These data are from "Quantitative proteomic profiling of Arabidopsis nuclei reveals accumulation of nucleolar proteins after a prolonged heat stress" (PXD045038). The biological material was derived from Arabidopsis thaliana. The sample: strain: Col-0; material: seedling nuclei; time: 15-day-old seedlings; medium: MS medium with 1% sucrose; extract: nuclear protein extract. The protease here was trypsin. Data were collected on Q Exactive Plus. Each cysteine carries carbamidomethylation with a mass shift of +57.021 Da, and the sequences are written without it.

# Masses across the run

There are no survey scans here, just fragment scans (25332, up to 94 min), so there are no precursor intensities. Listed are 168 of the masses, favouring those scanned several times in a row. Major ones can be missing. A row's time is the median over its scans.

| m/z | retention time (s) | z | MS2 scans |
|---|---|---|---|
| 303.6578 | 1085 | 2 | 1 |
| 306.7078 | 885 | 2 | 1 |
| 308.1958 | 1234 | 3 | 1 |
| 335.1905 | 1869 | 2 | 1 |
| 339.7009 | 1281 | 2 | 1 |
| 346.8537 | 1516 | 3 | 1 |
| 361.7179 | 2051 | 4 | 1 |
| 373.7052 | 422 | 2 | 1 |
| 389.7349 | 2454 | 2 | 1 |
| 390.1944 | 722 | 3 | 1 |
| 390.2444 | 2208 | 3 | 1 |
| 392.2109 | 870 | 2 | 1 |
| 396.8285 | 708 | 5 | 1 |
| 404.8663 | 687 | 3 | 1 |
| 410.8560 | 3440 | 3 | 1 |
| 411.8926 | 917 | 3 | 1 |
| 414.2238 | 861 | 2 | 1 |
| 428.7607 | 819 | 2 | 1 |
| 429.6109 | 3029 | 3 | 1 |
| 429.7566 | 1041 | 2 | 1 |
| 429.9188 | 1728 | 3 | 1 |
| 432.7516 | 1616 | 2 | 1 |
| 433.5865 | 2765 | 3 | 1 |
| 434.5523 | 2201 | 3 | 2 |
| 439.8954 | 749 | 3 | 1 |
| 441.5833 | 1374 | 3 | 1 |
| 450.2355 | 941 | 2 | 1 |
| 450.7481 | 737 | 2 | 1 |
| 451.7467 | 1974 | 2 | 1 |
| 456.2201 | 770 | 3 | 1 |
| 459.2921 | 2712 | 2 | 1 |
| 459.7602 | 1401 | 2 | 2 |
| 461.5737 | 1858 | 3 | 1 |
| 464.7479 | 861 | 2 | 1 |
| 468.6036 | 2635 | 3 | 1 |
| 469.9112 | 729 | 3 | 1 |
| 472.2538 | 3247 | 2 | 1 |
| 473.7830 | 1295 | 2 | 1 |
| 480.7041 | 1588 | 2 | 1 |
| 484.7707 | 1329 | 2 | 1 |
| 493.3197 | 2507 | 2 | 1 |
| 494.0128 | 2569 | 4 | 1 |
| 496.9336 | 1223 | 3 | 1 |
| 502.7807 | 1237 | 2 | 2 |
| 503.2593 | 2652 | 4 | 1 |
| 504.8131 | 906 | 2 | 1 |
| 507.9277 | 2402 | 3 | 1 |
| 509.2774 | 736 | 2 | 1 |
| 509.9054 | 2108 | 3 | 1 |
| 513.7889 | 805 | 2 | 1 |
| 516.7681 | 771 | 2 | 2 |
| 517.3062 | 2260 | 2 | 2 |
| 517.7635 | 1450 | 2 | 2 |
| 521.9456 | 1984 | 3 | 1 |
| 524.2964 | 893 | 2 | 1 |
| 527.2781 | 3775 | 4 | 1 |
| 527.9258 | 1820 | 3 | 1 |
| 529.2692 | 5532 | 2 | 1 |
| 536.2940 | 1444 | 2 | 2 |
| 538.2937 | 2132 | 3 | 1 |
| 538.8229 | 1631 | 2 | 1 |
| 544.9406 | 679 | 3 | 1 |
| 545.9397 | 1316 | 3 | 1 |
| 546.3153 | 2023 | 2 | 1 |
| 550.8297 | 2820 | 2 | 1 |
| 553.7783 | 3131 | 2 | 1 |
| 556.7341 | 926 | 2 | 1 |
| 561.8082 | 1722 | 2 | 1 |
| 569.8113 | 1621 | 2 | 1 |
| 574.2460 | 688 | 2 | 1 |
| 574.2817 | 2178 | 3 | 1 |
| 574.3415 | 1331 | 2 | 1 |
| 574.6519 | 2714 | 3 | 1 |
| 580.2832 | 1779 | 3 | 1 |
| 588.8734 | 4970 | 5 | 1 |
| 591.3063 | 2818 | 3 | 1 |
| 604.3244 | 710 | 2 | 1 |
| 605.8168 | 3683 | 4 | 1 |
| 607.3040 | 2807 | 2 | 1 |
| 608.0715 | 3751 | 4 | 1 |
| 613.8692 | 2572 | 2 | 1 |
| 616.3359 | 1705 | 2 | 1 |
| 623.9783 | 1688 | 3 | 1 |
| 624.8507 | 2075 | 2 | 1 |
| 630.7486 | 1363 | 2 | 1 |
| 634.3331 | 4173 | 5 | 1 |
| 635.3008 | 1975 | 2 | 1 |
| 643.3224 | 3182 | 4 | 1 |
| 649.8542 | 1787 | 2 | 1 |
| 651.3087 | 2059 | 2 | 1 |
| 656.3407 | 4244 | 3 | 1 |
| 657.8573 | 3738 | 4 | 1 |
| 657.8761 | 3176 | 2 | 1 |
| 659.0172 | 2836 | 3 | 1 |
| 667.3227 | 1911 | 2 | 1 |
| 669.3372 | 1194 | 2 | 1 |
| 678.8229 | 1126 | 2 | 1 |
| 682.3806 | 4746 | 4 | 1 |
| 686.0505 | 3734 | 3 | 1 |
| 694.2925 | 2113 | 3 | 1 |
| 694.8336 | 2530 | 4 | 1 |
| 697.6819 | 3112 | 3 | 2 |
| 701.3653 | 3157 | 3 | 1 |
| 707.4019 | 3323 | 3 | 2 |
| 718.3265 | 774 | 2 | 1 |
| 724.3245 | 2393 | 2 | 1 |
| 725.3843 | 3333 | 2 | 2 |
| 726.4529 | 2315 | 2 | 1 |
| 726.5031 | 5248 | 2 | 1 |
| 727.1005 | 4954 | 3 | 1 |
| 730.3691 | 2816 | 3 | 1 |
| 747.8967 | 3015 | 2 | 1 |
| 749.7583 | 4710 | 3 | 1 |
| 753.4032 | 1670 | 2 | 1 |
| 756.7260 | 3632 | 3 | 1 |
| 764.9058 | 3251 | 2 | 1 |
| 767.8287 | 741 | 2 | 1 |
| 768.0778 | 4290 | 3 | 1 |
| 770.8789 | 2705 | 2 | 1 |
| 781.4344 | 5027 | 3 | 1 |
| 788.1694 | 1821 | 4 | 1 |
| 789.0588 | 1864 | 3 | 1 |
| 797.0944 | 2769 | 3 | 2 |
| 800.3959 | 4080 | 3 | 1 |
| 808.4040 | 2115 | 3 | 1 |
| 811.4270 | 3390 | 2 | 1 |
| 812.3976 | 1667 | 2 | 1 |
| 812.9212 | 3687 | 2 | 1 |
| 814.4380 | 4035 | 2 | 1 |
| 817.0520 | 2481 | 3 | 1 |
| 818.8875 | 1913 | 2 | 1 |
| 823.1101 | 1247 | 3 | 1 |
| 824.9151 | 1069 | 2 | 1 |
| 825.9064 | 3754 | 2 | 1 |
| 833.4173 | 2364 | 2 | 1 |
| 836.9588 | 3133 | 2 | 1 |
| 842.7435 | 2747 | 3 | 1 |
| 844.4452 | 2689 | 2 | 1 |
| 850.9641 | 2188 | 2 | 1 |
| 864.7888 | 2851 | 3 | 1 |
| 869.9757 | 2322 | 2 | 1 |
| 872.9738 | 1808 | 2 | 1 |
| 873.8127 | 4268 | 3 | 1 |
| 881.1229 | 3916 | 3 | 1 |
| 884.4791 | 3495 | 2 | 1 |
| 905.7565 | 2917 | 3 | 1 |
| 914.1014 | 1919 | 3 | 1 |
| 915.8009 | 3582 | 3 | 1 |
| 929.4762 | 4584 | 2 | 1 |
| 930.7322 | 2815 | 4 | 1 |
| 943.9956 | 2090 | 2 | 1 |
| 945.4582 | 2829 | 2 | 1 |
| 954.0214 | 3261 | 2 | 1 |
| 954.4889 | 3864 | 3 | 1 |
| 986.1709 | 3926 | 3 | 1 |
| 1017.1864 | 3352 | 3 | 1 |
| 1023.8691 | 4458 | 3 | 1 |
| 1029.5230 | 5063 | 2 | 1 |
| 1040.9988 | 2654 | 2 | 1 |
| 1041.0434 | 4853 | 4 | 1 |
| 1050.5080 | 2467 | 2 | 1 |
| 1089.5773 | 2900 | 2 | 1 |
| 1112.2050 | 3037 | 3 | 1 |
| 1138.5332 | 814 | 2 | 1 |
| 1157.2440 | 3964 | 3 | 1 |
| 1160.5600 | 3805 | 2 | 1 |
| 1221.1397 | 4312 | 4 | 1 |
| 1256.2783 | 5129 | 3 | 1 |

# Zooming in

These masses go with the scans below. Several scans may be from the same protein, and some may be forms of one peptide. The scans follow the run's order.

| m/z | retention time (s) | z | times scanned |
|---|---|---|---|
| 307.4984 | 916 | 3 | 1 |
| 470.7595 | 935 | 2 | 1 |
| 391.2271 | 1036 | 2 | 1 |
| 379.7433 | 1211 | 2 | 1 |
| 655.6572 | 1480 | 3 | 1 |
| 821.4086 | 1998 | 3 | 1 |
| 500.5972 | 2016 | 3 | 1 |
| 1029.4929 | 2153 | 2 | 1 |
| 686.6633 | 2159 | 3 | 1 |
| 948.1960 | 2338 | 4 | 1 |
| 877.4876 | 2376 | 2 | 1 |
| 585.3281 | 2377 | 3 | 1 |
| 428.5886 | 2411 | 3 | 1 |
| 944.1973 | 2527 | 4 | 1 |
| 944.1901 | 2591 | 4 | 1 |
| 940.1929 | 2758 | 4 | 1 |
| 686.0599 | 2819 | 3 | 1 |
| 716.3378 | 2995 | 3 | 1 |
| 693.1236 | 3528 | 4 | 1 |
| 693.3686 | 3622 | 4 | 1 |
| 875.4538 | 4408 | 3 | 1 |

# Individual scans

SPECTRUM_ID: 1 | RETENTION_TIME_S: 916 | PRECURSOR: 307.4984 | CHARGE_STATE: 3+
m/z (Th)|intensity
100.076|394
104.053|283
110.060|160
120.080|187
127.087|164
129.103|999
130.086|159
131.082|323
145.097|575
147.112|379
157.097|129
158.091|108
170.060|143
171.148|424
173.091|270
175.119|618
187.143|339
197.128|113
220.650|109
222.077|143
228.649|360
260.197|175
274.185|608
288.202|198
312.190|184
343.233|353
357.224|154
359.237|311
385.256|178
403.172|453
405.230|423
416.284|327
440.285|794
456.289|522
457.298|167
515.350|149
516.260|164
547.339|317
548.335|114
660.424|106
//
Likeliest peptide: MRDIMVR
Estimated probability: 0.99
Also possible: none
Peak labels: 175.12: y1, 274.19: y2, 403.17: b3, 405.23: y3, 104.05: M immonium, 516.26: b4, 158.09: y1-NH3

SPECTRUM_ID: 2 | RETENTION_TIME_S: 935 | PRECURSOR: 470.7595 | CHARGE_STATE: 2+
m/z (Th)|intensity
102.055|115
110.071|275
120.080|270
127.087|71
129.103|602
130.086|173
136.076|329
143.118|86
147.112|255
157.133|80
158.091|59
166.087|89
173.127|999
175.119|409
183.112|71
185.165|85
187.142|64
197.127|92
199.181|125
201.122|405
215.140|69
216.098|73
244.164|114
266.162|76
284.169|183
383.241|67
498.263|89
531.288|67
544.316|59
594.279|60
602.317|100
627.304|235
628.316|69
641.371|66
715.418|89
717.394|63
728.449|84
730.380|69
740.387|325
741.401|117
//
Likeliest peptide: SLIEDVHK
Estimated probability: 0.99
Also possible: none
Peak labels: 173.13: a2, 129.10: y1-H2O, 201.12: b2, 740.39: y6, 110.07: H immonium, 147.11: y1, 627.30: y5, 284.17: y2, 130.09: y1-NH3, 102.06: E immonium, 498.26: y4, 183.11: b2-H2O, 383.24: y3

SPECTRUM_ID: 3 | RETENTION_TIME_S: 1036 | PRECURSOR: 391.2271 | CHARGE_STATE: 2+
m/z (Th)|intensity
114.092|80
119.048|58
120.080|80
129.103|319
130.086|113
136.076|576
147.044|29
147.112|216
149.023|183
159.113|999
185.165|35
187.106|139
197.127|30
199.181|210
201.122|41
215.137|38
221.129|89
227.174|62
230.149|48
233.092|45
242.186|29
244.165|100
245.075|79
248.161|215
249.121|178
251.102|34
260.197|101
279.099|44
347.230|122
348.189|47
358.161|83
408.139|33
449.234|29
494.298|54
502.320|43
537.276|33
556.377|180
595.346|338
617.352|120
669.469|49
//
Likeliest peptide: SVTFVTK
Estimated probability: 0.85
Also possible: none
Peak labels: 159.11: a2, 595.35: y5, 129.10: y1-H2O, 147.11: y1, 248.16: y2, 187.11: b2, 347.23: y3, 130.09: y1-NH3, 120.08: F immonium, 494.30: y4, 230.15: y2-H2O, 201.12: int. VT

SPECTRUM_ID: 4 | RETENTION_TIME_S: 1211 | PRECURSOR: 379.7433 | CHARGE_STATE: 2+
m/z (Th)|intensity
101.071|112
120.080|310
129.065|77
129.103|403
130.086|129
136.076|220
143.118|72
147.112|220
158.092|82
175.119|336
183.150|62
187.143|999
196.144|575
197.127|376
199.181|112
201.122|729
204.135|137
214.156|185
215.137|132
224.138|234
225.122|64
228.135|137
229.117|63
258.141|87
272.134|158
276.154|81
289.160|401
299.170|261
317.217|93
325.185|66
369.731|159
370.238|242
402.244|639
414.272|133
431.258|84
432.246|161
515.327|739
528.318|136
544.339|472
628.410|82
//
Likeliest peptide: TIINAVK
Estimated probability: 0.85
Also possible: TILNAVK [0.05]; TLLNAVK [0.05]
These differ only by I and L, which have the same mass.
Peak labels for the leading candidate: 187.14: a2, 544.34: y5, 129.10: y1-H2O, 197.13: b2-H2O, 299.17: int. INA, 147.11: y1, 215.14: b2, 130.09: y1-NH3, 317.22: y3, 431.26: y4

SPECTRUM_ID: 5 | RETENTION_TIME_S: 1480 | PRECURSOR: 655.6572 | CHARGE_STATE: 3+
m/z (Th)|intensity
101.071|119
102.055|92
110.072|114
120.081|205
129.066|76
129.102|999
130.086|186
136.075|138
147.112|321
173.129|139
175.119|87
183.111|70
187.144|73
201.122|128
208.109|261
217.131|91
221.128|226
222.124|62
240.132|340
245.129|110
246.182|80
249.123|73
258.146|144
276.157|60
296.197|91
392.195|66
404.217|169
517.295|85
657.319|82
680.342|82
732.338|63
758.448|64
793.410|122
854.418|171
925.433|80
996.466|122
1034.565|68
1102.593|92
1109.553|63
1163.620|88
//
Likeliest peptide: KEPFFYGHDNQDQLVK
Estimated probability: 0.90
Also possible: none
Peak labels: 129.10: y1-H2O, 240.13: b2-H2O, 147.11: y1, 120.08: F immonium, 130.09: y1-NH3, 854.42: y14(2+), 258.15: b2, 136.08: Y immonium, 101.07: Q immonium, 110.07: H immonium, 102.06: E immonium, 246.18: y2, 392.20: int. PFF, 732.34: y12(2+)

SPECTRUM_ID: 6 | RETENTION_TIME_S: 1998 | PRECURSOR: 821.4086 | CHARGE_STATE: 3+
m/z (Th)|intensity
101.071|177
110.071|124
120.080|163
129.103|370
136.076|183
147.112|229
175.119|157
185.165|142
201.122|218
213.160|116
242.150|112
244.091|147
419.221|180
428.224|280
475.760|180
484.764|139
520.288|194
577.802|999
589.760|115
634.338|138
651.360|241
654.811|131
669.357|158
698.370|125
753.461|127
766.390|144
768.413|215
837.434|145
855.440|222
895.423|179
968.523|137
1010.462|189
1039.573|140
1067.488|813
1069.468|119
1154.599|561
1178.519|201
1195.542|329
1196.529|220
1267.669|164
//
Likeliest peptide: HRVFEVSLADLQGDEDNAYRK
Estimated probability: 0.99
Also possible: none
Peak labels: 577.80: b10(2+), 1067.49: y9, 1154.60: b10, 129.10: y1-H2O, 1195.54: y10, 428.22: b7(2+), 651.36: y5, 147.11: y1, 855.44: b7, 201.12: int. SL, 768.41: b6, 1178.52: y10-NH3, 520.29: b9(2+), 1010.46: y8, 136.08: Y immonium, 419.22: b7-H2O(2+), 475.76: b8-H2O(2+), 895.42: y7, 101.07: Q immonium, 1267.67: b11, 120.08: F immonium, 669.36: b5, 837.43: b7-H2O, 766.39: y6, 1039.57: b9, 484.76: b8(2+), 634.34: b11(2+), 968.52: b8, 654.81: y11(2+), 698.37: b12(2+), 110.07: H immonium, 589.76: y10-NH3(2+), 242.15: int. LQ

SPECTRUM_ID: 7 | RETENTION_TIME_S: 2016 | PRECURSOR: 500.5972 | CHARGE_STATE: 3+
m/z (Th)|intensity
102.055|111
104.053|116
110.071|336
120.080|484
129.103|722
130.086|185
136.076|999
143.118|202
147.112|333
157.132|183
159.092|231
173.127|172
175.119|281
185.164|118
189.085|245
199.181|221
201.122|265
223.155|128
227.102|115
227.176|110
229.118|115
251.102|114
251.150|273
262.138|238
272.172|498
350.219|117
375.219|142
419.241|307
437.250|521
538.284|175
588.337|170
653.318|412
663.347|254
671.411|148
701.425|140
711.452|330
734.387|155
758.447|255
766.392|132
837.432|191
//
Likeliest peptide: HLVSPEAIDYLDK
Estimated probability: 0.99
Also possible: none
Peak labels: 136.08: Y immonium, 129.10: y1-H2O, 437.25: b4, 653.32: y5, 110.07: H immonium, 147.11: y1, 419.24: b4-H2O, 251.15: b2, 201.12: int. ID-CO, 663.35: b6, 262.14: y2, 837.43: y7, 130.09: y1-NH3, 538.28: y4, 734.39: b7, 375.22: y3, 766.39: y6, 223.16: a2, 350.22: b3, 227.10: int. PE, 229.12: int. ID, 102.06: E immonium

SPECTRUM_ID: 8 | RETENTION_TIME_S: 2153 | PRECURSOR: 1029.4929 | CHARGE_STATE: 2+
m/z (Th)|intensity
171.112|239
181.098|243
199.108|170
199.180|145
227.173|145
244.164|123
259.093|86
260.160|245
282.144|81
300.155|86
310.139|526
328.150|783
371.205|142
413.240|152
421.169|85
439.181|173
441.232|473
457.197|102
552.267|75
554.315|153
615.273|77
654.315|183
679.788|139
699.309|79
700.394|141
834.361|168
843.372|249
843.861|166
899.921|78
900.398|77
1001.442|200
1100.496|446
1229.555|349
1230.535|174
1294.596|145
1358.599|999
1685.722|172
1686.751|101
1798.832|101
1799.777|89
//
Likeliest peptide: VDRPADEM[Oxidation]AVEEPTEIIGA
Estimated probability: 0.90
Also possible: none
Peak labels: 1358.60: b12, 328.15: int. EPT, 310.14: int. EPT-H2O, 441.23: int. PTEI, 1100.50: b10, 1229.56: b11, 843.37: b15(2+), 260.16: y3, 181.10: int. PT-H2O, 171.11: int. AV, 1001.44: b9, 654.32: b6, 1685.72: b15, 199.11: int. PT, 834.36: b15-H2O(2+), 413.24: int. EIIG, 1294.60: b12-CH4SO, 371.21: b3, 700.39: y7, 679.79: b12(2+), 457.20: int. EEPT, 1798.83: b16, 300.16: int. AVE, 259.09: int. EE, 282.14: int. AVE-H2O, 899.92: b16(2+), 615.27: b11(2+)

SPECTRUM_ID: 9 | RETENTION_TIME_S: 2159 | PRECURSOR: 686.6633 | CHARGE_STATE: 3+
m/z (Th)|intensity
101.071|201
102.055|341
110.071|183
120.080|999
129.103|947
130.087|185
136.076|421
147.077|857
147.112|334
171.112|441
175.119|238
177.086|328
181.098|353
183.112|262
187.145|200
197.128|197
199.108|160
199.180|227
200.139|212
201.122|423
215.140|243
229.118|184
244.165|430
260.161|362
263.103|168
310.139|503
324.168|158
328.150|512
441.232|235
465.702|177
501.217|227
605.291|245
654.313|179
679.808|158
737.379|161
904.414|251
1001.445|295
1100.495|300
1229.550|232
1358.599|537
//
The same neutral mass as scan 8, at another charge and at about the same time. Recurring here: scan 8's b6, b9, b10, b11, b12 and y3.
Likeliest peptide: VDRPADEM[Oxidation]AVEEPTEIIGA
Estimated probability: 0.90
Also possible: none
Peak labels: 147.08: y2, 1358.60: b12, 328.15: int. EPT, 310.14: int. EPT-H2O, 260.16: y3, 102.06: E immonium, 1100.50: b10, 1001.45: b9, 441.23: int. PTEI, 1229.55: b11, 501.22: b9(2+), 654.31: b6, 465.70: b8(2+), 679.81: b12(2+)

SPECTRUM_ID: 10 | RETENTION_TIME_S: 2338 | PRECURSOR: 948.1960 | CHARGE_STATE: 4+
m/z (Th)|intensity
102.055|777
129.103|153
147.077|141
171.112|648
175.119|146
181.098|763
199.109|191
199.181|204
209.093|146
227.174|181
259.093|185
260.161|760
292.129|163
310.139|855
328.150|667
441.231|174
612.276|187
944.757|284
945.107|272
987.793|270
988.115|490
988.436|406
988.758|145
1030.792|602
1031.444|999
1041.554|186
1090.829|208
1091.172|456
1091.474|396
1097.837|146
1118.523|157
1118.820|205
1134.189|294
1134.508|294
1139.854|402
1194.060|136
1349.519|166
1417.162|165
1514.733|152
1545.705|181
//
Relative to scan 9, this peptide measures about 1731.79 Da heavier. Shared peaks include that scan's y2 and y3. Moved by the same mass, divided by the ion's charge: scan 9's b12(2+) to 1545.71 (b28(2+) here).
Likeliest peptide: LM[Oxidation]DVHGDYSAEDVGVKVDRPADEM[Oxidation]AVEEPTEIIGA
Estimated probability: 0.60
Also possible: none
Peak labels: 310.14: int. EPT-H2O, 102.06: E immonium, 260.16: y3, 328.15: int. EPT, 1030.79: b28(3+), 1139.85: b31(3+), 944.76: b26(3+), 987.79: b27(3+), 612.28: b5, 1545.71: b28(2+), 441.23: int. PTEI, 1349.52: b12, 147.08: y2

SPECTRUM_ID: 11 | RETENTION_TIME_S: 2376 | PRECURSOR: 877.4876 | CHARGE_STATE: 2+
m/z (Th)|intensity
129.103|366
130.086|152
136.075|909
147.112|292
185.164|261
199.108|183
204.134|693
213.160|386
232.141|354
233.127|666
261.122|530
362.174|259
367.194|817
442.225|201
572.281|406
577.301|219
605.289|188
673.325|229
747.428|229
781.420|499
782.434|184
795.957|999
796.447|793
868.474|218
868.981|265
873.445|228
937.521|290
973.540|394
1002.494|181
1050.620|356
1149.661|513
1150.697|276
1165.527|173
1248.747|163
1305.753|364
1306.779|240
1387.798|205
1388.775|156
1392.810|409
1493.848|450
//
Likeliest peptide: YPTSGVVLRPGFIYGK
Estimated probability: 0.99
Also possible: none
Peak labels: 795.96: y15(2+), 136.08: Y immonium, 367.19: y3, 204.13: y2, 233.13: a2, 261.12: b2, 1149.66: y10, 781.42: y7, 1493.85: y14, 1392.81: y13, 973.54: b9, 213.16: int. VL, 129.10: y1-H2O, 1305.75: y12, 1050.62: y9, 147.11: y1, 937.52: y8, 868.98: precursor-NH3(2+), 185.16: int. VL-CO, 362.17: b3, 747.43: y14(2+), 868.47: precursor-H2O(2+), 1387.80: b13, 605.29: b6, 199.11: int. PT, 1248.75: y11, 130.09: y1-NH3

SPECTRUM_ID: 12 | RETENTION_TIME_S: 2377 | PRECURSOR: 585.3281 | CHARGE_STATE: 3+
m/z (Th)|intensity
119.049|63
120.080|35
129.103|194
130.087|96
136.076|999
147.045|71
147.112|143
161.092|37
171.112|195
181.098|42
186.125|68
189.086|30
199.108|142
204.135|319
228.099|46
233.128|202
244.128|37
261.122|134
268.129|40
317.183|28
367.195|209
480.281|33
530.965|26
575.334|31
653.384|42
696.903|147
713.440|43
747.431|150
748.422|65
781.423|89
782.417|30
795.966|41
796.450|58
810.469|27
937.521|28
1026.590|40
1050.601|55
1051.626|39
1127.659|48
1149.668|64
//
The same neutral mass as scan 11, at another charge and at about the same time. Shared peaks include that scan's y2, y3, y7, y8, y9, y10, y14(2+) and y15(2+).
Likeliest peptide: YPTSGVVLRPGFIYGK
Estimated probability: 0.99
Also possible: none
Peak labels: 136.08: Y immonium, 204.14: y2, 367.20: y3, 233.13: a2, 171.11: int. PT-CO, 129.10: y1-H2O, 747.43: y14(2+), 696.90: y13(2+), 147.11: y1, 199.11: int. PT, 261.12: b2, 130.09: y1-NH3, 781.42: y7, 186.13: y2-H2O, 1149.67: y10, 1050.60: y9, 181.10: int. PT-H2O, 653.38: y12(2+), 795.97: y15(2+), 161.09: int. TS-CO, 244.13: int. SGV, 120.08: F immonium, 480.28: y4, 575.33: y10(2+), 189.09: int. TS, 937.52: y8

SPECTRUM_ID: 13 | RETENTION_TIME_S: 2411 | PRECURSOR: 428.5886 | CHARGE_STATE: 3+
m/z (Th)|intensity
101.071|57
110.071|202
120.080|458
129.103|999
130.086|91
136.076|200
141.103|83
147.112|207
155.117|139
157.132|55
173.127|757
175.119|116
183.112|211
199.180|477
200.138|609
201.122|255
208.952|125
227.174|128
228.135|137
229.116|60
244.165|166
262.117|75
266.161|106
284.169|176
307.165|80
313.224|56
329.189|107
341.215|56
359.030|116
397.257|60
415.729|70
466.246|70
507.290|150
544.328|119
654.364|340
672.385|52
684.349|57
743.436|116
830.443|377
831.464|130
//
Likeliest peptide: NLLISAQFLHK
Estimated probability: 0.99
Also possible: none
Peak labels: 129.10: y1-H2O, 200.14: a2, 120.08: F immonium, 830.44: y7, 147.11: y1, 110.07: H immonium, 284.17: y2, 228.14: b2, 544.33: y4, 266.16: y2-H2O, 130.09: y1-NH3, 415.73: y7(2+), 397.26: y3, 101.07: Q immonium, 341.22: b3, 313.22: a3, 672.39: y5

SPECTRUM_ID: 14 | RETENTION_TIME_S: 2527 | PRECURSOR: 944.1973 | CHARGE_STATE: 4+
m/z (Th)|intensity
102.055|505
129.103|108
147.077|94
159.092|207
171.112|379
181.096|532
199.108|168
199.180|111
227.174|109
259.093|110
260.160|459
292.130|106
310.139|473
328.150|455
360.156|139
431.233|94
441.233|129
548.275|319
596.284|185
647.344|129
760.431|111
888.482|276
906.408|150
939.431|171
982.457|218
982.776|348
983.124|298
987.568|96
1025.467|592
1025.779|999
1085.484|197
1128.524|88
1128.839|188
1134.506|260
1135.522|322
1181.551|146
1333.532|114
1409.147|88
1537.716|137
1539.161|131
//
Likeliest peptide: LMDVHGDYSAEDVGVKVDRPADEM[Oxidation]AVEEPTEIIGA
Estimated probability: 0.90
Also possible: none
Peak labels: 1025.47: b28(3+), 102.06: E immonium, 310.14: int. EPT-H2O, 260.16: y3, 328.15: int. EPT, 1134.51: b31(3+), 982.46: b27(3+), 596.28: b5, 939.43: b26(3+), 906.41: b25(3+), 360.16: b3, 441.23: int. PTEI, 1333.53: b12, 147.08: y2

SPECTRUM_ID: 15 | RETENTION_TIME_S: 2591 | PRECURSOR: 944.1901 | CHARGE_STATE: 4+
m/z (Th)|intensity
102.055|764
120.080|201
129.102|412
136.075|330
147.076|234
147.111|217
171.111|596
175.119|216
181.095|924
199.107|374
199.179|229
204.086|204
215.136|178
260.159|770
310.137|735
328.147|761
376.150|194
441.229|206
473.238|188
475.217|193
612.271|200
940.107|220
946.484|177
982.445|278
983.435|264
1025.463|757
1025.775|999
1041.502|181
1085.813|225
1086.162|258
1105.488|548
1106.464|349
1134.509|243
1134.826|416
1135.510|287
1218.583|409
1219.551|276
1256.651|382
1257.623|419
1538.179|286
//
Same precursor as scan 14. A modification may sit on another residue here, which would move the fragments between the two sites. Shared peaks include scan 14's b27(3+), b28(3+), b31(3+), y2 and y3.
Likeliest peptide: LM[Oxidation]DVHGDYSAEDVGVKVDRPADEMAVEEPTEIIGA
Estimated probability: 0.55
Also possible: none
Peak labels: 260.16: y3, 102.06: E immonium, 328.15: int. EPT, 1025.46: b28(3+), 310.14: int. EPT-H2O, 136.08: Y immonium, 982.45: b27(3+), 1134.51: b31(3+), 147.08: y2, 441.23: int. PTEI, 612.27: b5, 376.15: b3, 475.22: b4

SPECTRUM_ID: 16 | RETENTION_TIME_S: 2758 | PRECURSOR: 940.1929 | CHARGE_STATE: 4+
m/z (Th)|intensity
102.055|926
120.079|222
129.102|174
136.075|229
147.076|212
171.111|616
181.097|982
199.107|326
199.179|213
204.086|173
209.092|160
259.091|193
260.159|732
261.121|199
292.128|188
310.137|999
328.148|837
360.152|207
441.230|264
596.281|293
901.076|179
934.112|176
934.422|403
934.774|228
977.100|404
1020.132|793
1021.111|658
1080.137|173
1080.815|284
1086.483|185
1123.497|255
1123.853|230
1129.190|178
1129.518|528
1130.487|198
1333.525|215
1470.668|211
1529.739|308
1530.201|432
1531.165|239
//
Relative to scan 14, the neutral mass is about 16.02 Da lighter. Shared peaks include scan 14's b3, b5, b12, y2 and y3. Moved by the same mass, divided by the ion's charge: scan 14's b25(3+) to 901.08, b26(3+) to 934.11, b27(3+) to 977.10, b28(3+) to 1020.13, b31(3+) to 1129.19.
Likeliest peptide: LMDVHGDYSAEDVGVKVDRPADEMAVEEPTEIIGA
Estimated probability: 0.90
Also possible: none
Peak labels: 310.14: int. EPT-H2O, 102.06: E immonium, 328.15: int. EPT, 1020.13: b28(3+), 260.16: y3, 1129.52: b31(3+) M+1, 977.10: b27(3+), 596.28: b5, 441.23: int. PTEI, 136.08: Y immonium, 1333.53: b12, 147.08: y2, 360.15: b3, 901.08: b25(3+), 1129.19: b31(3+), 934.11: b26(3+)

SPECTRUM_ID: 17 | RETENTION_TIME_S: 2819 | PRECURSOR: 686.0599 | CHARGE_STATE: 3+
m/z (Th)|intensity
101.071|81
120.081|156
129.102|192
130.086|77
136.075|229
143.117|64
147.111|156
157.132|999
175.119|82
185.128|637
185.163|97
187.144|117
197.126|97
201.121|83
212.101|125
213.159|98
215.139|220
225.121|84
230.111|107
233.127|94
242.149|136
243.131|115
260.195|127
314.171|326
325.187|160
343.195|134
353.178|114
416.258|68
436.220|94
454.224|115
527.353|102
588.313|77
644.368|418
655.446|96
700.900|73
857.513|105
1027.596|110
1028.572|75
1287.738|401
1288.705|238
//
Likeliest peptide: AIELQTLPYGLSDKPAVLK
Estimated probability: 0.99
Also possible: none
Peak labels: 157.13: a2, 185.13: b2, 644.37: y12(2+), 1287.74: y12, 314.17: b3, 136.08: Y immonium, 215.14: int. TL, 129.10: y1-H2O, 325.19: int. LQT-H2O, 147.11: y1, 242.15: int. LQ, 343.20: int. LQT, 260.20: y2, 212.10: int. QT-H2O, 187.14: int. TL-CO, 243.13: int. IE, 1027.60: y10, 230.11: int. QT, 857.51: y8, 527.35: y5, 213.16: int. VL, 185.16: int. VL-CO, 197.13: int. TL-H2O, 655.45: y6, 225.12: int. IE-H2O, 201.12: int. LS, 101.07: Q immonium, 130.09: y1-NH3, 700.90: y13(2+)

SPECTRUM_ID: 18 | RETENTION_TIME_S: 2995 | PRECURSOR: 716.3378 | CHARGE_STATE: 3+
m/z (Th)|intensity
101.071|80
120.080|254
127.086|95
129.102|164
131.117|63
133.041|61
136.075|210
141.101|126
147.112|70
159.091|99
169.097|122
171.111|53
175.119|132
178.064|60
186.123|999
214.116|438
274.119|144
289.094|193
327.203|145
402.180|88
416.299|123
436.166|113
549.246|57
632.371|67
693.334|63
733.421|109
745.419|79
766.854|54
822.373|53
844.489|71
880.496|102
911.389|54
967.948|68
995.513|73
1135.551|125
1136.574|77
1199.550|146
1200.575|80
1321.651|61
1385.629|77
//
Likeliest peptide: NVLCQFWGM[Oxidation]DFTTDKLR
Estimated probability: 0.99
Also possible: none
Peak labels: 186.12: a2, 214.12: b2, 120.08: F immonium, 289.09: int. CQ, 1199.55: y10, 327.20: b3, 274.12: int. LC, 175.12: y1, 416.30: y3, 436.17: int. CQF, 733.42: y6, 880.50: y7, 159.09: W immonium, 402.18: int. LCQ, 101.07: Q immonium, 1385.63: y11, 995.51: y8, 632.37: y5, 693.33: y11(2+), 133.04: C(cam) immonium, 1321.65: y11-CH4SO, 549.25: int. LCQF, 766.85: y12(2+), 822.37: y13-NH3(2+)

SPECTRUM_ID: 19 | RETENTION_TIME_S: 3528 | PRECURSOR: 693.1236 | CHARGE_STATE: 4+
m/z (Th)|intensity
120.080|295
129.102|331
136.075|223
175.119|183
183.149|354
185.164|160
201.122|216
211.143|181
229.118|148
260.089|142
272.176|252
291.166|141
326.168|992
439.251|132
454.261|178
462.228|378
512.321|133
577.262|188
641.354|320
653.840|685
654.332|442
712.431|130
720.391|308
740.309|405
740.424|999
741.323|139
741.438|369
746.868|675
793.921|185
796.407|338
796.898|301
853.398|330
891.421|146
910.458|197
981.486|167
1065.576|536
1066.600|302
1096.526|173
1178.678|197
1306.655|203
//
Likeliest peptide: KVNGIEVPLDLVGEPLDKIYDSAER
Estimated probability: 0.99
Also possible: none
Peak labels: 740.42: b7, 326.17: int. EVP, 653.84: y11(2+), 746.87: y13(2+), 1065.58: b10, 740.31: y6, 462.23: y4, 796.41: y14(2+), 853.40: y7, 641.35: b6, 136.08: Y immonium, 201.12: int. EV-CO, 1306.66: y11, 1178.68: b11, 910.46: y16(2+), 577.26: y5, 175.12: y1, 211.14: b2-NH3, 1096.53: y9, 981.49: y8, 229.12: int. EV, 512.32: b5, 439.25: int. IEVP, 712.43: a7

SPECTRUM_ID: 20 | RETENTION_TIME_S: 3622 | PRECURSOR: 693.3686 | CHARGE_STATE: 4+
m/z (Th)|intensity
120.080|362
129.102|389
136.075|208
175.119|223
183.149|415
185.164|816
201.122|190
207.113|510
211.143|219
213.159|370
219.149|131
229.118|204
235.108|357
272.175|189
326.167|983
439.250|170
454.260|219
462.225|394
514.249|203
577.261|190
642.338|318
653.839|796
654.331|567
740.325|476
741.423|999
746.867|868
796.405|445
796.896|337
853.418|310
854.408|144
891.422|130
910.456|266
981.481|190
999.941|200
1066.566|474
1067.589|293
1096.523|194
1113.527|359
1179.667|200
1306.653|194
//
Against scan 19, the neutral mass is about 0.98 Da heavier. Recurring here: that scan's y7, y8, y9, y11, y11(2+), y13(2+), y14(2+) and y16(2+). Moved by the same mass: scan 19's b6 to 642.34, b10 to 1066.57, b11 to 1179.67.
Likeliest peptide: KVN[Deamidated]GIEVPLDLVGEPLDKIYDSAER
Estimated probability: 0.90
Also possible: none
Peak labels: 741.42: b7, 326.17: b3-NH3, 746.87: y13(2+), 185.16: int. LV-CO, 653.84: y11(2+), 740.33: y6, 1066.57: b10, 796.41: y14(2+), 462.23: y4, 213.16: int. LV, 642.34: b6, 853.42: y7, 910.46: y16(2+), 175.12: y1, 211.14: b2-NH3, 136.08: Y immonium, 229.12: int. EV, 1179.67: b11, 1306.65: y11, 1096.52: y9, 577.26: y5, 201.12: int. EV-CO, 981.48: y8

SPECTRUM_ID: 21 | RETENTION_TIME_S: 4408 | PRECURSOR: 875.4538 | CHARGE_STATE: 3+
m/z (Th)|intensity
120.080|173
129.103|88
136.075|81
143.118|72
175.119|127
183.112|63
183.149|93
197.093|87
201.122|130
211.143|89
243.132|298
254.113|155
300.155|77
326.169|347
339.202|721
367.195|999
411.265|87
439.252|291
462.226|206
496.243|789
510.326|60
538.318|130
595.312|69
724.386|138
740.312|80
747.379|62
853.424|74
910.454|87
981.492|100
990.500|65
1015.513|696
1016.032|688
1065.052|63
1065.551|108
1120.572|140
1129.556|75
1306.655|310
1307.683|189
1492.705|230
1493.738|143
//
Against scan 19, the neutral mass is about 145.13 Da lighter. Recurring here: that scan's y1, y4, y6, y8, y11 and y16(2+). Shifted by that mass: scan 19's b5 to 367.20 (b4 here), b7 to 595.31 (b6 here).
Likeliest peptide: VN[Ammonia-loss]GIEVPLDLVGEPLDKIYDSAER
Estimated probability: 0.70
Also possible: none
Peak labels: 367.20: b4, 496.24: b5, 339.20: a4, 1015.51: y18(2+), 1016.03: b19-NH3(2+), 326.17: int. EVP, 1306.66: y11, 243.13: int. IE, 439.25: int. IEVP, 1492.71: y13, 462.23: y4, 254.11: b3, 1120.57: y20-H2O(2+), 538.32: int. PLDLV, 175.12: y1, 1065.55: y19(2+) M+1, 981.49: y8, 183.15: int. PL-CO, 211.14: int. PL, 910.45: y16(2+), 197.09: b2, 136.08: Y immonium, 740.31: y6, 300.16: int. GIE, 1129.56: y20(2+), 595.31: b6, 1065.05: y19(2+)

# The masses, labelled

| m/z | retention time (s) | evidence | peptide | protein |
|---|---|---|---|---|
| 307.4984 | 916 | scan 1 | MRDIMVR | RPS3AA |
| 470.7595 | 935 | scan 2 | SLIEDVHK | PDK |
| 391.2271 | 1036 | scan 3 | SVTFVTK | NIT1 |
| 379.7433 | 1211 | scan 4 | TIINAVK | hypothetical protein (A0A7G2E431) (or a close relative) |
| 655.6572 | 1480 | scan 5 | KEPFFYGHDNQDQLVK | CKA2 (or a close relative) |
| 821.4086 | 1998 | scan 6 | HRVFEVSLADLQGDEDNAYRK | RPS3AA |
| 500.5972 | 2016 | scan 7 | HLVSPEAIDYLDK | CKA2 |
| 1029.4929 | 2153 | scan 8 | VDRPADEM[Oxidation]AVEEPTEIIGA | RPS3AA |
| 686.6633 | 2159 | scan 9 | VDRPADEM[Oxidation]AVEEPTEIIGA | RPS3AA |
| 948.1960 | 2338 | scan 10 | LM[Oxidation]DVHGDYSAEDVGVKVDRPADEM[Oxidation]AVEEPTEIIGA (uncertain) | RPS3AA, if the peptide is right |
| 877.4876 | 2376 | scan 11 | YPTSGVVLRPGFIYGK | At1g32220 |
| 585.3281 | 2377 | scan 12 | YPTSGVVLRPGFIYGK | At1g32220 |
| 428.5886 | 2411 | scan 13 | NLLISAQFLHK | PDK |
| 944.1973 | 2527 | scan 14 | LMDVHGDYSAEDVGVKVDRPADEM[Oxidation]AVEEPTEIIGA | RPS3AA |
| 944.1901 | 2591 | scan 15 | LM[Oxidation]DVHGDYSAEDVGVKVDRPADEMAVEEPTEIIGA (uncertain) | RPS3AA, if the peptide is right |
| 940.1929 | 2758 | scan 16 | LMDVHGDYSAEDVGVKVDRPADEMAVEEPTEIIGA | RPS3AA |
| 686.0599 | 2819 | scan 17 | AIELQTLPYGLSDKPAVLK | PDK |
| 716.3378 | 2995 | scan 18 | NVLCQFWGM[Oxidation]DFTTDKLR | RPS3AA |
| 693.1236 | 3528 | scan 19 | KVNGIEVPLDLVGEPLDKIYDSAER | At1g32220 |
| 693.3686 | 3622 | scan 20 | KVN[Deamidated]GIEVPLDLVGEPLDKIYDSAER | At1g32220 |
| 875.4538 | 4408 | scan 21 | VN[Ammonia-loss]GIEVPLDLVGEPLDKIYDSAER (uncertain) | At1g32220, if the peptide is right |

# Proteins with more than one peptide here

- Scans 1, 6, 8, 9, 14, 16 and 18: 5 peptides of Small ribosomal subunit protein eS1z (RPS3AA, Q9CAV0). These scans cover residues 63-83, 95-111, 168-174 and 228-262 of its 262 residues. Scans 10 and 15 may belong here too.
- Scans 2, 13 and 17: 3 peptides of [Pyruvate dehydrogenase (acetyl-transferring)] kinase, mitochondrial (PDK, Q9SBJ1). These scans cover residues 13-20, 45-55 and 65-83 of its 366 residues.
- Scans 5 and 7: 2 peptides of Casein kinase II subunit alpha-2 (CKA2, Q08466). These scans cover residues 294-309 and 356-368 of its 403 residues. 1 of the peptides could also come from a close relative.
- Scans 11, 12, 19 and 20: 2 peptides of Uncharacterized protein At1g32220, chloroplastic (At1g32220, Q9FVR6). These scans cover residues 200-215 and 217-241 of its 296 residues. Scan 21 may belong here too.